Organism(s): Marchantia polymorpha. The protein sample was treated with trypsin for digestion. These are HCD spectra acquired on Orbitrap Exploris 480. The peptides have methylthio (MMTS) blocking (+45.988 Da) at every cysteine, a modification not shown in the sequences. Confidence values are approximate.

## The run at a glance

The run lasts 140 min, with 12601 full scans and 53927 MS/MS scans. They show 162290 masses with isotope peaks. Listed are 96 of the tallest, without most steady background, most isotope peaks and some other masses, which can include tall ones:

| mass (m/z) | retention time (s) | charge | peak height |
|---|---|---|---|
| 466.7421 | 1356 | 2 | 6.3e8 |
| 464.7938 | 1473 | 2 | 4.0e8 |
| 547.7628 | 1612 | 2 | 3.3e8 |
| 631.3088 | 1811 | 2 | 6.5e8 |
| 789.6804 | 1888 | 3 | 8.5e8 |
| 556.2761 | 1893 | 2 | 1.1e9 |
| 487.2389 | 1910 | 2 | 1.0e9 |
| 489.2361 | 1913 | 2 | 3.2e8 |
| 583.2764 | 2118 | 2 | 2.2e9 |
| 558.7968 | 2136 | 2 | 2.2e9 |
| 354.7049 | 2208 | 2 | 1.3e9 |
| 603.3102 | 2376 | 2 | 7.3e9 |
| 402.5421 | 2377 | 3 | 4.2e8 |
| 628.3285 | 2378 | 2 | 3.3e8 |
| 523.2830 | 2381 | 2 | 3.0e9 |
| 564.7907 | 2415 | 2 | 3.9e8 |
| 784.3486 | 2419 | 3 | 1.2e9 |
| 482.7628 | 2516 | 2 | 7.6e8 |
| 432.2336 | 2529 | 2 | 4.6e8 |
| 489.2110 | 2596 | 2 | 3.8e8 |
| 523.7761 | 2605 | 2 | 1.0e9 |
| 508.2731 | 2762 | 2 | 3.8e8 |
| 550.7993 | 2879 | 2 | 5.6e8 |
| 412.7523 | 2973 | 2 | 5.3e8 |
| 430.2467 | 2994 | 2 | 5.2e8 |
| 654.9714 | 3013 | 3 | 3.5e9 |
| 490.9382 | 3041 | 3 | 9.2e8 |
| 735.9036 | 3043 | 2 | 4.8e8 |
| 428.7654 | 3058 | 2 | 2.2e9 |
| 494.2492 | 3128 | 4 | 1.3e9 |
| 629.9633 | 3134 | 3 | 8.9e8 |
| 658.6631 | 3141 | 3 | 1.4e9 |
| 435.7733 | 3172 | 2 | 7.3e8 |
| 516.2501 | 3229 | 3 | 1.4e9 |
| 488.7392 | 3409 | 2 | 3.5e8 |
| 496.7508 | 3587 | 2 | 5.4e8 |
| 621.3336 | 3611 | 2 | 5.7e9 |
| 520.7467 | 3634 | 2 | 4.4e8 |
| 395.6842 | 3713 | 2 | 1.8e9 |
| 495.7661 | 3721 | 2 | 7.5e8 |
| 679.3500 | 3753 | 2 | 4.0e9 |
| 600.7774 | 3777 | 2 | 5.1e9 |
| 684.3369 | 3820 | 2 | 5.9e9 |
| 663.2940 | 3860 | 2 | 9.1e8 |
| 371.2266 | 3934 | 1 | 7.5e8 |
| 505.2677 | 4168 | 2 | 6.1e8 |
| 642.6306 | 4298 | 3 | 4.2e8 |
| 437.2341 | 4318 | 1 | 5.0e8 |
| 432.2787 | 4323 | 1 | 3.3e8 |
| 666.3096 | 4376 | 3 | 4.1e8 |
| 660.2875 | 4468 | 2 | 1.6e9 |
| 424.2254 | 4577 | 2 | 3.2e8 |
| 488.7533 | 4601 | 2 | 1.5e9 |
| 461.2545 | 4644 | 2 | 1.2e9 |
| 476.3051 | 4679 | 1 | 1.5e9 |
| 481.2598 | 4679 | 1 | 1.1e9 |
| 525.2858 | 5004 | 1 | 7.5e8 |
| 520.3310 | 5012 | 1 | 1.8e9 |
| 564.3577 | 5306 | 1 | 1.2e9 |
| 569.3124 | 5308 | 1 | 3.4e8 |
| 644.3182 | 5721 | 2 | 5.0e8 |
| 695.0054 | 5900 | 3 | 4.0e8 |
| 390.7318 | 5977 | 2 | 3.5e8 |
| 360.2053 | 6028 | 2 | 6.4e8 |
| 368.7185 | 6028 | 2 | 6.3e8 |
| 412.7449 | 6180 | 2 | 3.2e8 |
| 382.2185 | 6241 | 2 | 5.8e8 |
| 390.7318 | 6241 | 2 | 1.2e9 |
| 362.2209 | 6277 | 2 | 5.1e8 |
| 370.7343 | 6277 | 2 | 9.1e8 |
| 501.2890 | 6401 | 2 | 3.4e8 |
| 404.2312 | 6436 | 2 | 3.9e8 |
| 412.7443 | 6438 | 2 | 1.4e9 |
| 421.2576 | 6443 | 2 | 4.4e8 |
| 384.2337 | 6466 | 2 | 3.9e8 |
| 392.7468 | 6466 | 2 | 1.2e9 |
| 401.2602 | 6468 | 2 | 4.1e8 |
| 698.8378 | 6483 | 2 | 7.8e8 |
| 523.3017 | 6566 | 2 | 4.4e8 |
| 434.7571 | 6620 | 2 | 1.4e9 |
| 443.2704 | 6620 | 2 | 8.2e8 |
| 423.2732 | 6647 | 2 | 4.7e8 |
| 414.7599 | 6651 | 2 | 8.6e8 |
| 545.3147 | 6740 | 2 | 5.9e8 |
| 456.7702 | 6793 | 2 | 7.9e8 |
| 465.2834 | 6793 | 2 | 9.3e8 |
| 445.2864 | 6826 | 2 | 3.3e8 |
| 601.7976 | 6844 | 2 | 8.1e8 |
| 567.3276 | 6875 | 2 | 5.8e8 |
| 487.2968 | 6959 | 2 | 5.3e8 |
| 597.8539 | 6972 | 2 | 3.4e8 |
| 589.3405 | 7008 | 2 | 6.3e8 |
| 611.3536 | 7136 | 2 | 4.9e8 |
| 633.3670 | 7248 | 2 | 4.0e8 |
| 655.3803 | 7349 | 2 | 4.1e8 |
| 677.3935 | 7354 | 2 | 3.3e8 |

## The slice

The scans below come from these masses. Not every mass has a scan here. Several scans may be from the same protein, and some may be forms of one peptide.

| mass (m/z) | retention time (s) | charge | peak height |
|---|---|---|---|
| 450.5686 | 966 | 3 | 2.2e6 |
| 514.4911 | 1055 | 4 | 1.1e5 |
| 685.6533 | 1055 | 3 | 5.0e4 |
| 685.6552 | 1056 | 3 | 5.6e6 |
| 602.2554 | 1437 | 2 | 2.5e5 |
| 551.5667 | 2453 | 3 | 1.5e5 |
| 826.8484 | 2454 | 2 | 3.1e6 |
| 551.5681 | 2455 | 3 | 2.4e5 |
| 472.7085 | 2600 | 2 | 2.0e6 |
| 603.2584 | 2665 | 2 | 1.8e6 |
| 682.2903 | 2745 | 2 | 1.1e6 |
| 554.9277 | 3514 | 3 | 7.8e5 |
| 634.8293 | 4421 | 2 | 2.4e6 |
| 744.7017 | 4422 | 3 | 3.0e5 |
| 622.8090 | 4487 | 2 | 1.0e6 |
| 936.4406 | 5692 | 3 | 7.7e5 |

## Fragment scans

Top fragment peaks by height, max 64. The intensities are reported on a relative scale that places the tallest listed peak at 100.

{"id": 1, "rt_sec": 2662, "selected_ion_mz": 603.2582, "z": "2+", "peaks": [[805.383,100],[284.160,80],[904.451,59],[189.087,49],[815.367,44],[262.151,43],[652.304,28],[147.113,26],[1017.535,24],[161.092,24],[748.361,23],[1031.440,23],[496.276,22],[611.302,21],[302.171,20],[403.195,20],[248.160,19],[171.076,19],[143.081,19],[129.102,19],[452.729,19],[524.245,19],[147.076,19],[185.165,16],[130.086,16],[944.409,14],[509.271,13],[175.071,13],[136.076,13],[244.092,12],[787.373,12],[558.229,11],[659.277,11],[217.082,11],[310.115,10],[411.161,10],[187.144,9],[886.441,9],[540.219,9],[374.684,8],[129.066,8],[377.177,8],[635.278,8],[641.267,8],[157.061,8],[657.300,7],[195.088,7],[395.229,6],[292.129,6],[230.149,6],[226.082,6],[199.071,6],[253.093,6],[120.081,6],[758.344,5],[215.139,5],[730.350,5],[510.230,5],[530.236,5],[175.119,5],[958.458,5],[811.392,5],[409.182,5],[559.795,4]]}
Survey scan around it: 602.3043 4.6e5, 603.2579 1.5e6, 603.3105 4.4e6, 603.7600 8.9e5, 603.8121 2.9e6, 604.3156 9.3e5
Putative peptide: SSSEYQFDSR - near certain
Peak assignments: 815.37 y6, 262.15 y2, 652.30 y5, 1031.44 y8, 524.25 y4, 147.08 a2, 944.41 y7, 175.07 b2, 136.08 imm. Y, 244.09 b3-H2O, 377.18 y3, 635.28 y5-NH3, 157.06 b2-H2O, 120.08 imm. F, 175.12 y1

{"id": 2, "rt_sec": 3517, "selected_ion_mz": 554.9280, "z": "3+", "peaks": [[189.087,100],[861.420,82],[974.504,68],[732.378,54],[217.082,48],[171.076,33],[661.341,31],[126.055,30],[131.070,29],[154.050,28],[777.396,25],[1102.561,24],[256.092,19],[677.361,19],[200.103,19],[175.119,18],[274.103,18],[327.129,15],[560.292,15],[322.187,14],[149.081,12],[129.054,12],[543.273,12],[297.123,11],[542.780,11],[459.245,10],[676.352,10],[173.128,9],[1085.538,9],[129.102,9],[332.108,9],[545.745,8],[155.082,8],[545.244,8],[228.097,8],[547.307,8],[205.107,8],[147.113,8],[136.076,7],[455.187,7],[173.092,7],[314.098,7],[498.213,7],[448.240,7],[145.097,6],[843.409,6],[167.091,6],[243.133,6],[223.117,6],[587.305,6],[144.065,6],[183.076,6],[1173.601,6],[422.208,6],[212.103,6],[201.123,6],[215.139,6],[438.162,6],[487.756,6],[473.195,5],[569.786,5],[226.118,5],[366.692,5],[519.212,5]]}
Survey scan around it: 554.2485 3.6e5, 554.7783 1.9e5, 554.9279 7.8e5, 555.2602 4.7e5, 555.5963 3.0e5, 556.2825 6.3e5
Putative peptide: SEDGTAQLEATTHFR - near certain
Peak assignments: 189.09 a2, 861.42 y7, 974.50 y8, 732.38 y6, 217.08 b2, 661.34 y5, 1102.56 y9, 256.09 internal DGT-H2O, 200.10 internal AQ, 175.12 y1, 274.10 internal DGT, 560.29 y4, 322.19 y2, 542.78 y9-H2O²⁺, 459.25 y3, 1085.54 y9-NH3, 332.11 b3, 155.08 internal TA-H2O, 173.09 internal TA, 314.10 b3-H2O, 145.10 internal TA-CO, 843.41 y7-H2O, 243.13 internal LE, 587.31 y10²⁺, 1173.60 y10, 422.21 y7-H2O²⁺, 215.14 internal LE-CO, 487.76 y8²⁺, 366.69 y6²⁺

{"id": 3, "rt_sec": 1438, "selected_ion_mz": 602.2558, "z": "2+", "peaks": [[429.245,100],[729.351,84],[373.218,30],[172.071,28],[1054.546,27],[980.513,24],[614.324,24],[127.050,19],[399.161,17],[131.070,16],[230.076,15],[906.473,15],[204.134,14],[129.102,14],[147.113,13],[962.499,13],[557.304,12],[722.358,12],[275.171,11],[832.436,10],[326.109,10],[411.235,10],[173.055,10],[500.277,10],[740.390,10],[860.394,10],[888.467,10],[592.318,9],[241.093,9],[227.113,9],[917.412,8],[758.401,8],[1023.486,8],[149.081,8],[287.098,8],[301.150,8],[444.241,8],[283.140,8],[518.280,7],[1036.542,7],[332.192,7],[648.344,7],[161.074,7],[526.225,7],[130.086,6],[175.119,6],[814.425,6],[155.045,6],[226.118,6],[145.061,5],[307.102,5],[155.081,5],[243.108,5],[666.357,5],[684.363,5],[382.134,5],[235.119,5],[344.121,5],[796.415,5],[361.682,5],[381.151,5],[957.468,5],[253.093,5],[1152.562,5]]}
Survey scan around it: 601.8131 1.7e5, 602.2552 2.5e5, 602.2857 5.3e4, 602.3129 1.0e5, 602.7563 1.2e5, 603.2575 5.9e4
Putative peptide: GDGGGMN[Deamidated]GGAPGAGK - near certain
Peak assignments: 429.25 y5, 729.35 y9, 172.07 internal GGG, 614.32 y8, 230.08 b3, 204.13 y2, 129.10 y1-H2O, 147.11 y1, 557.30 y7, 275.17 y3, 326.11 b5-H2O, 173.06 b2, 500.28 y6, 860.39 y10, 917.41 y11, 287.10 b4, 283.14 internal GGAP, 332.19 y4, 130.09 y1-NH3, 155.05 b2-H2O, 226.12 internal GAP, 145.06 a2, 155.08 internal PG, 344.12 b5

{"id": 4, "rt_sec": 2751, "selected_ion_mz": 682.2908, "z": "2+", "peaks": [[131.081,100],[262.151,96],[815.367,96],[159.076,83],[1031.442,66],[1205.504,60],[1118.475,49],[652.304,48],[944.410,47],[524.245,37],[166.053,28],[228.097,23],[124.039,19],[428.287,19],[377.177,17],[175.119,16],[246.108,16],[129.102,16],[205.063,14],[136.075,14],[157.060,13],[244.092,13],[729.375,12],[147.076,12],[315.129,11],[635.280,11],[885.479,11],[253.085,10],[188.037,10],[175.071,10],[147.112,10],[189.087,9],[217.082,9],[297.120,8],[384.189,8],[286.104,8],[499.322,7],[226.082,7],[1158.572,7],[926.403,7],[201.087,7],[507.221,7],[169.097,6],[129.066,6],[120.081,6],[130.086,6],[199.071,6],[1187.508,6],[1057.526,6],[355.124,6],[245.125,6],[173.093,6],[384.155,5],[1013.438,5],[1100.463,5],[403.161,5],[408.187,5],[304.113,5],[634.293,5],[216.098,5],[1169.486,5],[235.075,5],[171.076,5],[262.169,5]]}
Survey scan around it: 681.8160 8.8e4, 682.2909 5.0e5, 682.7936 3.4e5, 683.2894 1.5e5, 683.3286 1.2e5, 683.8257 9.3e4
Compared with scan 1, this peptide measures about 158.07 Da heavier. Shared peaks include scan 1's y1, y2, y3, y4, y5, y6, y7 and y8.
Putative peptide: SASSSEYQFDSR - near certain
Peak assignments: 131.08 a2, 262.15 y2, 815.37 y6, 159.08 b2, 1031.44 y8, 1205.50 y10, 1118.48 y9, 652.30 y5, 944.41 y7, 524.25 y4, 228.10 b3-H2O, 377.18 y3, 175.12 y1, 246.11 b3, 136.08 imm. Y, 157.06 internal SS-H2O, 147.08 internal SS-CO, 315.13 b4-H2O, 635.28 y5-NH3, 175.07 internal SS, 189.09 internal SE-CO, 217.08 internal SE, 286.10 internal SSE-H2O, 926.40 y7-H2O, 507.22 y4-NH3, 120.08 imm. F, 199.07 internal SE-H2O, 245.13 y2-NH3, 1013.44 y8-H2O, 1100.46 y9-H2O, 408.19 y6²⁺, 304.11 internal SSE, 634.29 y5-H2O

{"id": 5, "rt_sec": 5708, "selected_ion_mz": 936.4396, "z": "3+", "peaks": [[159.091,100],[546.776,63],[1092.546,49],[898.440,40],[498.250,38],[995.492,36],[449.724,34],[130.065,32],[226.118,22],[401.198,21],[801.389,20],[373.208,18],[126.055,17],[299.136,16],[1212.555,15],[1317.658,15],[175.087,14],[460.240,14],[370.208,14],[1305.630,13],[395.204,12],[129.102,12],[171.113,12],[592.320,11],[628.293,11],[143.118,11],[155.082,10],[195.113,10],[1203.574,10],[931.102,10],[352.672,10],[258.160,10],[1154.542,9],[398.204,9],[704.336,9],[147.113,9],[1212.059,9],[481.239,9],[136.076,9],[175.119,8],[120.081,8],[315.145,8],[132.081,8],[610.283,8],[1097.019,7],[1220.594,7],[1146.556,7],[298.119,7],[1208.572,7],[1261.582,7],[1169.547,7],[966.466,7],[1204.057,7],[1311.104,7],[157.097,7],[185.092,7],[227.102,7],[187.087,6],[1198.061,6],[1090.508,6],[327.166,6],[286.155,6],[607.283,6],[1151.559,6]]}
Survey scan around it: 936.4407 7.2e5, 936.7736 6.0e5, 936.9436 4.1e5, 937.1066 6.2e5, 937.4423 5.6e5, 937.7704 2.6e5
Putative peptide: MSSVASSVFSQDYTPQPPPPPPDYGR - very likely
Peak assignments: 546.78 y10²⁺, 1092.55 y10, 898.44 y8, 498.25 y9²⁺, 995.49 y9, 449.72 y8²⁺, 226.12 internal PQ, 401.20 y7²⁺, 801.39 y7, 1317.66 y12, 395.20 y3, 171.11 internal VA, 143.12 internal VA-CO, 195.11 internal PP, 1203.57 y11-NH3, 352.67 y6²⁺, 704.34 y6, 136.08 imm. Y, 175.12 y1, 120.08 imm. F, 1220.59 y11, 327.17 internal TPQ, 607.28 y5

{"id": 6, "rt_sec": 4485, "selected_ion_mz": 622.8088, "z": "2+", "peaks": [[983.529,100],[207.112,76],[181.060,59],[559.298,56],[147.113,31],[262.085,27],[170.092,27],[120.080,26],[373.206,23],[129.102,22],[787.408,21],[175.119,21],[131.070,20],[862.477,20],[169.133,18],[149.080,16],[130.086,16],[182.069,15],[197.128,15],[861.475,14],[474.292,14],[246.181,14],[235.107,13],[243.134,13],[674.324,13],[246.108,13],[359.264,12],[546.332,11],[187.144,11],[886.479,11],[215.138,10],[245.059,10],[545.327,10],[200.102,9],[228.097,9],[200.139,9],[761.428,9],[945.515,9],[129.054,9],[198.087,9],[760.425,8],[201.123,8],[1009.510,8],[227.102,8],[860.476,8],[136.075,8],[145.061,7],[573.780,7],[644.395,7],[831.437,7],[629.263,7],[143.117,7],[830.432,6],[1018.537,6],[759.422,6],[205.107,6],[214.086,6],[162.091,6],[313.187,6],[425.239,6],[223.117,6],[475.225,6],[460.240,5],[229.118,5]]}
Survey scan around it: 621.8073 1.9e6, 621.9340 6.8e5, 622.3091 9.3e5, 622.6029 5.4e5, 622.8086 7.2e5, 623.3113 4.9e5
Putative peptide: NM[Oxidation]PVIDWPTR - near certain
Peak assignments: 983.53 y8, 559.30 y4, 262.09 b2, 787.41 y6, 175.12 y1, 674.32 y5, 886.48 y7, 245.06 b2-NH3, 198.09 b2-CH4SO, 425.24 internal PVID

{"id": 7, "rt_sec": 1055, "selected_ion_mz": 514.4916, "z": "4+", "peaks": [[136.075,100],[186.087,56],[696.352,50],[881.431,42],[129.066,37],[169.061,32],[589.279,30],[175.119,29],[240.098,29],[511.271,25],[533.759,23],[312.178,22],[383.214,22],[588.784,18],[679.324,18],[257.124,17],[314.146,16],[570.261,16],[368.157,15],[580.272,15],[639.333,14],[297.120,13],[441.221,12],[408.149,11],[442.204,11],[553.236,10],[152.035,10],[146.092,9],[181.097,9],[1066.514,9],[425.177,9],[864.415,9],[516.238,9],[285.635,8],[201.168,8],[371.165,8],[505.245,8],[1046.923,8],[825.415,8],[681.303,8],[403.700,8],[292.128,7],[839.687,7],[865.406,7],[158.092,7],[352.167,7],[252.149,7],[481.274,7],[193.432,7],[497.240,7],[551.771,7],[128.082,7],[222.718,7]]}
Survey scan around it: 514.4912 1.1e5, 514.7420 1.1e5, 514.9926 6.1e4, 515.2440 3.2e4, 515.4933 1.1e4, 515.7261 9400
Putative peptide: GQQQQQYQGQGQGQQAHR - near certain
Peak assignments: 136.08 imm. Y, 186.09 b2, 696.35 y6, 881.43 y8, 169.06 b2-NH3, 589.28 y11-NH3²⁺, 175.12 y1, 511.27 y4, 533.76 y10²⁺, 312.18 y2, 383.21 y3, 679.32 y12²⁺, 257.12 internal QQ, 314.15 b3, 570.26 b5, 639.33 y5, 297.12 b3-NH3, 441.22 y8²⁺, 442.20 b4, 553.24 b5-NH3, 1066.51 y10, 425.18 b4-NH3, 864.42 y8-NH3, 371.17 internal QGQG, 505.25 y9²⁺, 681.30 b6-NH3, 292.13 internal QY, 158.09 a2

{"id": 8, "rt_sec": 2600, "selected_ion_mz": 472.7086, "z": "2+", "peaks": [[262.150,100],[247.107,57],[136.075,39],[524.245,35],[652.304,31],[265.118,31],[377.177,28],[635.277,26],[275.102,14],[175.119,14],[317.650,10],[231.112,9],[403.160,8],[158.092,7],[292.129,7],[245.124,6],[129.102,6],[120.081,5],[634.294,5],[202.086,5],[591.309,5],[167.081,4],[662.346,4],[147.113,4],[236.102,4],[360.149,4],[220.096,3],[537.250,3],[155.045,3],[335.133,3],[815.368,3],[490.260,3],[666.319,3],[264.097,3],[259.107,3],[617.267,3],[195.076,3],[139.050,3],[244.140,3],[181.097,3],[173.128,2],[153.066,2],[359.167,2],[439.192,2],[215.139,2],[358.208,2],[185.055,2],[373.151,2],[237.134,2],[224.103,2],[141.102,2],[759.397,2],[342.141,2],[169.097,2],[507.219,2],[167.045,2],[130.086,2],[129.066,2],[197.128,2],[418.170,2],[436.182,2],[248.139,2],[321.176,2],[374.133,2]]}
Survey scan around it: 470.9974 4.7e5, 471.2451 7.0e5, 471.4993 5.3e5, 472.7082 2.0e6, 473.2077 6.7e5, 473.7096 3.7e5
Against scan 1, this peptide measures about 261.10 Da lighter. The peaks in common include scan 1's y1, y2, y3, y4, y5 and y6.
Putative peptide: EYQFDSR - near certain
Peak assignments: 262.15 y2, 136.08 imm. Y, 524.25 y4, 652.30 y5, 265.12 a2, 377.18 y3, 635.28 y5-NH3, 275.10 b2-H2O, 175.12 y1, 317.65 y5-H2O²⁺, 403.16 b3-H2O, 158.09 y1-NH3, 292.13 internal YQ, 245.12 y2-NH3, 120.08 imm. F, 634.29 y5-H2O, 360.15 y3-NH3, 815.37 y6, 244.14 y2-H2O, 359.17 y3-H2O, 507.22 y4-NH3

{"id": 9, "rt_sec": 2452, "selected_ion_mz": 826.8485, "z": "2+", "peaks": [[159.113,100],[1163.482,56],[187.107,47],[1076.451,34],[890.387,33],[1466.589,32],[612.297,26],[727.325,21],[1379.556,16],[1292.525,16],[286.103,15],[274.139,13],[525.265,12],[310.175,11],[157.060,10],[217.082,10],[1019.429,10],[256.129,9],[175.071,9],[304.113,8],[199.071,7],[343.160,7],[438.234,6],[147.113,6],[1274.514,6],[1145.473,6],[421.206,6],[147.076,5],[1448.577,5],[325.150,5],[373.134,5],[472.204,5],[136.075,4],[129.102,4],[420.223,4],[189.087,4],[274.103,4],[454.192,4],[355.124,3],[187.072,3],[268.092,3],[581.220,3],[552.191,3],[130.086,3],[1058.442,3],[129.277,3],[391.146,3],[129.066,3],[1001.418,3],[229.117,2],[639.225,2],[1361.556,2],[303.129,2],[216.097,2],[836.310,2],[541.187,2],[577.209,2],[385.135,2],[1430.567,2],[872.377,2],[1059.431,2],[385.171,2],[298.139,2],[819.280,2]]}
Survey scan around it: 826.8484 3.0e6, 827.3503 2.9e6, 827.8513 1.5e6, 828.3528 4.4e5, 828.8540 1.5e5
Putative peptide: SVSSESGEYDSSQYK - near certain
Peak assignments: 159.11 a2, 1163.48 y10, 187.11 b2, 1076.45 y9, 890.39 y7, 1466.59 y13, 612.30 y5, 727.33 y6, 1379.56 y12, 1292.53 y11, 286.10 internal SSE-H2O, 274.14 b3, 525.27 y4, 310.18 y2, 157.06 internal SS-H2O, 217.08 internal SE, 1019.43 y8, 256.13 b3-H2O, 175.07 internal SS, 304.11 internal SSE, 199.07 internal SE-H2O, 343.16 b4-H2O, 438.23 y3, 147.11 y1, 1274.51 y11-H2O, 1145.47 y10-H2O, 421.21 y3-NH3, 147.08 internal SS-CO, 1448.58 y13-H2O, 472.20 b5-H2O, 136.08 imm. Y, 129.10 y1-H2O, 420.22 y3-H2O, 189.09 internal SE-CO, 274.10 internal ESG, 187.07 internal GE, 130.09 y1-NH3, 1058.44 y9-H2O, 391.15 internal SSES, 1001.42 y8-H2O, 1361.56 y12-H2O, 303.13 internal SSQ, 216.10 internal SQ, 872.38 y7-H2O, 1059.43 y9-NH3

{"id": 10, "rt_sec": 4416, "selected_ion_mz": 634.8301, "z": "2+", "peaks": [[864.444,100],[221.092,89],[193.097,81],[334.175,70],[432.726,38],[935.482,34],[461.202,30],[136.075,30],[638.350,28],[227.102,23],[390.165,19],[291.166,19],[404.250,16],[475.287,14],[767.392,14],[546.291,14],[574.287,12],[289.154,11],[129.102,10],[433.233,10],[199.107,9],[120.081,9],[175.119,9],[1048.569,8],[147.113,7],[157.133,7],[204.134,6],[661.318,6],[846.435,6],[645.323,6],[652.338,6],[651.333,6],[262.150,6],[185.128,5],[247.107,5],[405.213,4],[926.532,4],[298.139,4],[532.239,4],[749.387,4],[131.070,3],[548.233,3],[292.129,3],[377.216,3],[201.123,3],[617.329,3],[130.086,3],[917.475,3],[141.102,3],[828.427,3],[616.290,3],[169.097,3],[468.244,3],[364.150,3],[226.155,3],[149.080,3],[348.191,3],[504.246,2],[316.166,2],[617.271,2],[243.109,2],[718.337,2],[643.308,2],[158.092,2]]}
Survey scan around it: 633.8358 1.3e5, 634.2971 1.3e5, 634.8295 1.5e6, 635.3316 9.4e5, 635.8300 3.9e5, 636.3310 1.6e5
Putative peptide: GYLAPEYALSGK - near certain
Peak assignments: 864.44 y8, 221.09 b2, 193.10 a2, 334.18 b3, 432.73 y8²⁺, 935.48 y9, 461.20 internal APEY, 136.08 imm. Y, 638.35 y6, 227.10 internal PE, 390.17 internal PEY, 291.17 y3, 404.25 y4, 475.29 y5, 767.39 y7, 574.29 internal PEYAL, 129.10 y1-H2O, 199.11 internal PE-CO, 1048.57 y10, 147.11 y1, 157.13 internal LA-CO, 204.13 y2, 661.32 internal PEYALS, 846.44 y8-H2O, 185.13 internal LA, 405.21 b4, 298.14 internal APE, 749.39 y7-H2O, 377.22 a4, 201.12 internal LS, 130.09 y1-NH3, 917.48 y9-H2O, 141.10 internal AP-CO, 169.10 internal AP, 468.24 y9²⁺, 364.15 internal EYA, 348.19 internal YLA, 316.17 b3-H2O

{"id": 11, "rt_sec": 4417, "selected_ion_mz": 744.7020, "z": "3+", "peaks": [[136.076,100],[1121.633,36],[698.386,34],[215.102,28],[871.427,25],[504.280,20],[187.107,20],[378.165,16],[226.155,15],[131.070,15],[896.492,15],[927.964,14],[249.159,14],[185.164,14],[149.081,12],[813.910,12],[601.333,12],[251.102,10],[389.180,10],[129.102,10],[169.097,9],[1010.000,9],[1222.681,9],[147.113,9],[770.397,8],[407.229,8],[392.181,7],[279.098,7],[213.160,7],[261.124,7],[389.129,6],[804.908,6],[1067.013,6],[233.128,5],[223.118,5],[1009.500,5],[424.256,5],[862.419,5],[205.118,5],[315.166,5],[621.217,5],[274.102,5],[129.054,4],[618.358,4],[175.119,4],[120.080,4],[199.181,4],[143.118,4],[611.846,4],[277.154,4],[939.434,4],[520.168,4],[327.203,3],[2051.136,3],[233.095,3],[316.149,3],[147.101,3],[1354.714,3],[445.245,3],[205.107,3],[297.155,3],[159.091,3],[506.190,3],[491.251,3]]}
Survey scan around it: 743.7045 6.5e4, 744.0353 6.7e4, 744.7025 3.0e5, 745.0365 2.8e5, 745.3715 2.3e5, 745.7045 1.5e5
Putative peptide: VDYLDSGEMTPKPTPPPPYK - near certain
Peak assignments: 136.08 imm. Y, 1121.63 y10, 698.39 y6, 215.10 b2, 871.43 y16²⁺, 504.28 y4, 187.11 a2, 378.17 b3, 226.16 internal PK, 896.49 y8, 927.96 y17²⁺, 249.16 internal YL-CO, 813.91 y15²⁺, 601.33 y5, 251.10 internal DY-CO, 129.10 y1-H2O, 1010.00 y18²⁺ M+1, 1222.68 y11, 147.11 y1, 770.40 y14²⁺, 407.23 y3, 392.18 internal DYL, 279.10 internal DY, 261.12 internal PY, 389.13 internal DSGE, 804.91 y15-H2O²⁺, 1067.01 y19²⁺, 233.13 internal PY-CO, 1009.50 y18²⁺, 424.26 internal TPKP, 862.42 y16-H2O²⁺, 274.10 internal SGE, 618.36 internal PKPTPP, 611.85 y11²⁺, 277.15 internal YL, 327.20 internal TPK, 233.10 internal MT, 316.15 internal LDS, 491.25 b4

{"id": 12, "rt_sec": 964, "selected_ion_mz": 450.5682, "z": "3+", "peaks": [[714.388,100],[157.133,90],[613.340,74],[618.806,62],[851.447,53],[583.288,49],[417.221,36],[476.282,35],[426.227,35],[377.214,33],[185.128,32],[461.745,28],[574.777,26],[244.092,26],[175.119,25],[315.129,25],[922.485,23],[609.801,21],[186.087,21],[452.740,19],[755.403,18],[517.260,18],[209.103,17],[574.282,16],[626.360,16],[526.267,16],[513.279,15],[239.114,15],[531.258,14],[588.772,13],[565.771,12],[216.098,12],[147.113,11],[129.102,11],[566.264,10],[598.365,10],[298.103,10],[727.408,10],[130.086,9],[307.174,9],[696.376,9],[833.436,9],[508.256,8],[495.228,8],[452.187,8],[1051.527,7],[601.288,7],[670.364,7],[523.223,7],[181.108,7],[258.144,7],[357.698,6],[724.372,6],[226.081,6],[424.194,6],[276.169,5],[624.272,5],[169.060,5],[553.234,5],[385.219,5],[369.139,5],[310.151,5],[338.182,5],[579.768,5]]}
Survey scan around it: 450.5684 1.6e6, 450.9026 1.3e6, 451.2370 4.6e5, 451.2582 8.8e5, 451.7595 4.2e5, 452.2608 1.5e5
Putative peptide: LANEAHTHVTTR - near certain
Peak assignments: 714.39 y6, 157.13 a2, 613.34 y5, 618.81 y11²⁺, 851.45 y7, 583.29 y10²⁺, 417.22 y7-H2O²⁺, 476.28 y4, 426.23 y7²⁺, 377.21 y3, 185.13 b2, 461.75 y8²⁺, 574.78 y10-NH3²⁺, 244.09 internal NE, 175.12 y1, 315.13 internal ANE, 922.49 y8, 609.80 y11-H2O²⁺, 186.09 internal AN, 452.74 y8-H2O²⁺, 517.26 y9-H2O²⁺, 209.10 internal AH, 574.28 y10-H2O²⁺, 526.27 y9²⁺, 239.11 internal HT, 216.10 internal NE-CO, 307.17 y5²⁺, 696.38 y6-H2O, 833.44 y7-H2O, 452.19 internal NEAH, 1051.53 y9, 181.11 internal AH-CO, 357.70 y6²⁺, 226.08 internal NE-H2O, 276.17 y2, 310.15 internal AHT, 338.18 internal THV
Likely also present: RVEQLEK, charge 2, m/z 451.26; its peaks: 147.11 y1, 385.22 b3, 513.28 b4, 626.36 b5, 755.40 b6

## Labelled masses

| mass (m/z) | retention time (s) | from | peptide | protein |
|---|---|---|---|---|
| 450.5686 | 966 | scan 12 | LANEAHTHVTTR | non-specific serine/threonine protein kinase (A0A176VL24) |
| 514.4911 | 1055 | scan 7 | GQQQQQYQGQGQGQQAHR | non-specific serine/threonine protein kinase (A0A176VL24) |
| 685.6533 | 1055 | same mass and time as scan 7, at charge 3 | GQQQQQYQGQGQGQQAHR | non-specific serine/threonine protein kinase (A0A176VL24) |
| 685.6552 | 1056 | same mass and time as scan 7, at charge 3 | GQQQQQYQGQGQGQQAHR | non-specific serine/threonine protein kinase (A0A176VL24) |
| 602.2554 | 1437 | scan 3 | GDGGGMN[Deamidated]GGAPGAGK | non-specific serine/threonine protein kinase (A0A176VL24) |
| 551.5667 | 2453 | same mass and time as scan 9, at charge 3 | SVSSESGEYDSSQYK | non-specific serine/threonine protein kinase (A0A176VL24) |
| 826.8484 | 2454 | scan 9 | SVSSESGEYDSSQYK | non-specific serine/threonine protein kinase (A0A176VL24) |
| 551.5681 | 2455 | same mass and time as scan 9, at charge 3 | SVSSESGEYDSSQYK | non-specific serine/threonine protein kinase (A0A176VL24) |
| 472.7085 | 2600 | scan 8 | EYQFDSR | non-specific serine/threonine protein kinase (A0A176VL24) |
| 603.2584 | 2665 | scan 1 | SSSEYQFDSR | non-specific serine/threonine protein kinase (A0A176VL24) |
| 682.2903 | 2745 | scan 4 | SASSSEYQFDSR | non-specific serine/threonine protein kinase (A0A176VL24) |
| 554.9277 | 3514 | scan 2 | SEDGTAQLEATTHFR | Importin subunit alpha (A0A176VIB3) |
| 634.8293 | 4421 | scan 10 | GYLAPEYALSGK | non-specific serine/threonine protein kinase (A0A176VL24) |
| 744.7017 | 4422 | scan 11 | VDYLDSGEMTPKPTPPPPYK | non-specific serine/threonine protein kinase (A0A176VL24) |
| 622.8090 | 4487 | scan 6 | NM[Oxidation]PVIDWPTR | non-specific serine/threonine protein kinase (A0A176VL24) |
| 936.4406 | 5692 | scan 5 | MSSVASSVFSQDYTPQPPPPPPDYGR | non-specific serine/threonine protein kinase (A0A176VL24) |

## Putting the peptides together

- Scans 1, 3, 4, 5, 6, 7, 8, 9, 10, 11 and 12: 11 peptides of non-specific serine/threonine protein kinase (AXG93_4170s1090, A0A176VL24). These scans cover residues 135-169, 289-298, 348-359, 365-376, 493-507, 540-551, 559-576 and 670-695 of its 725 residues.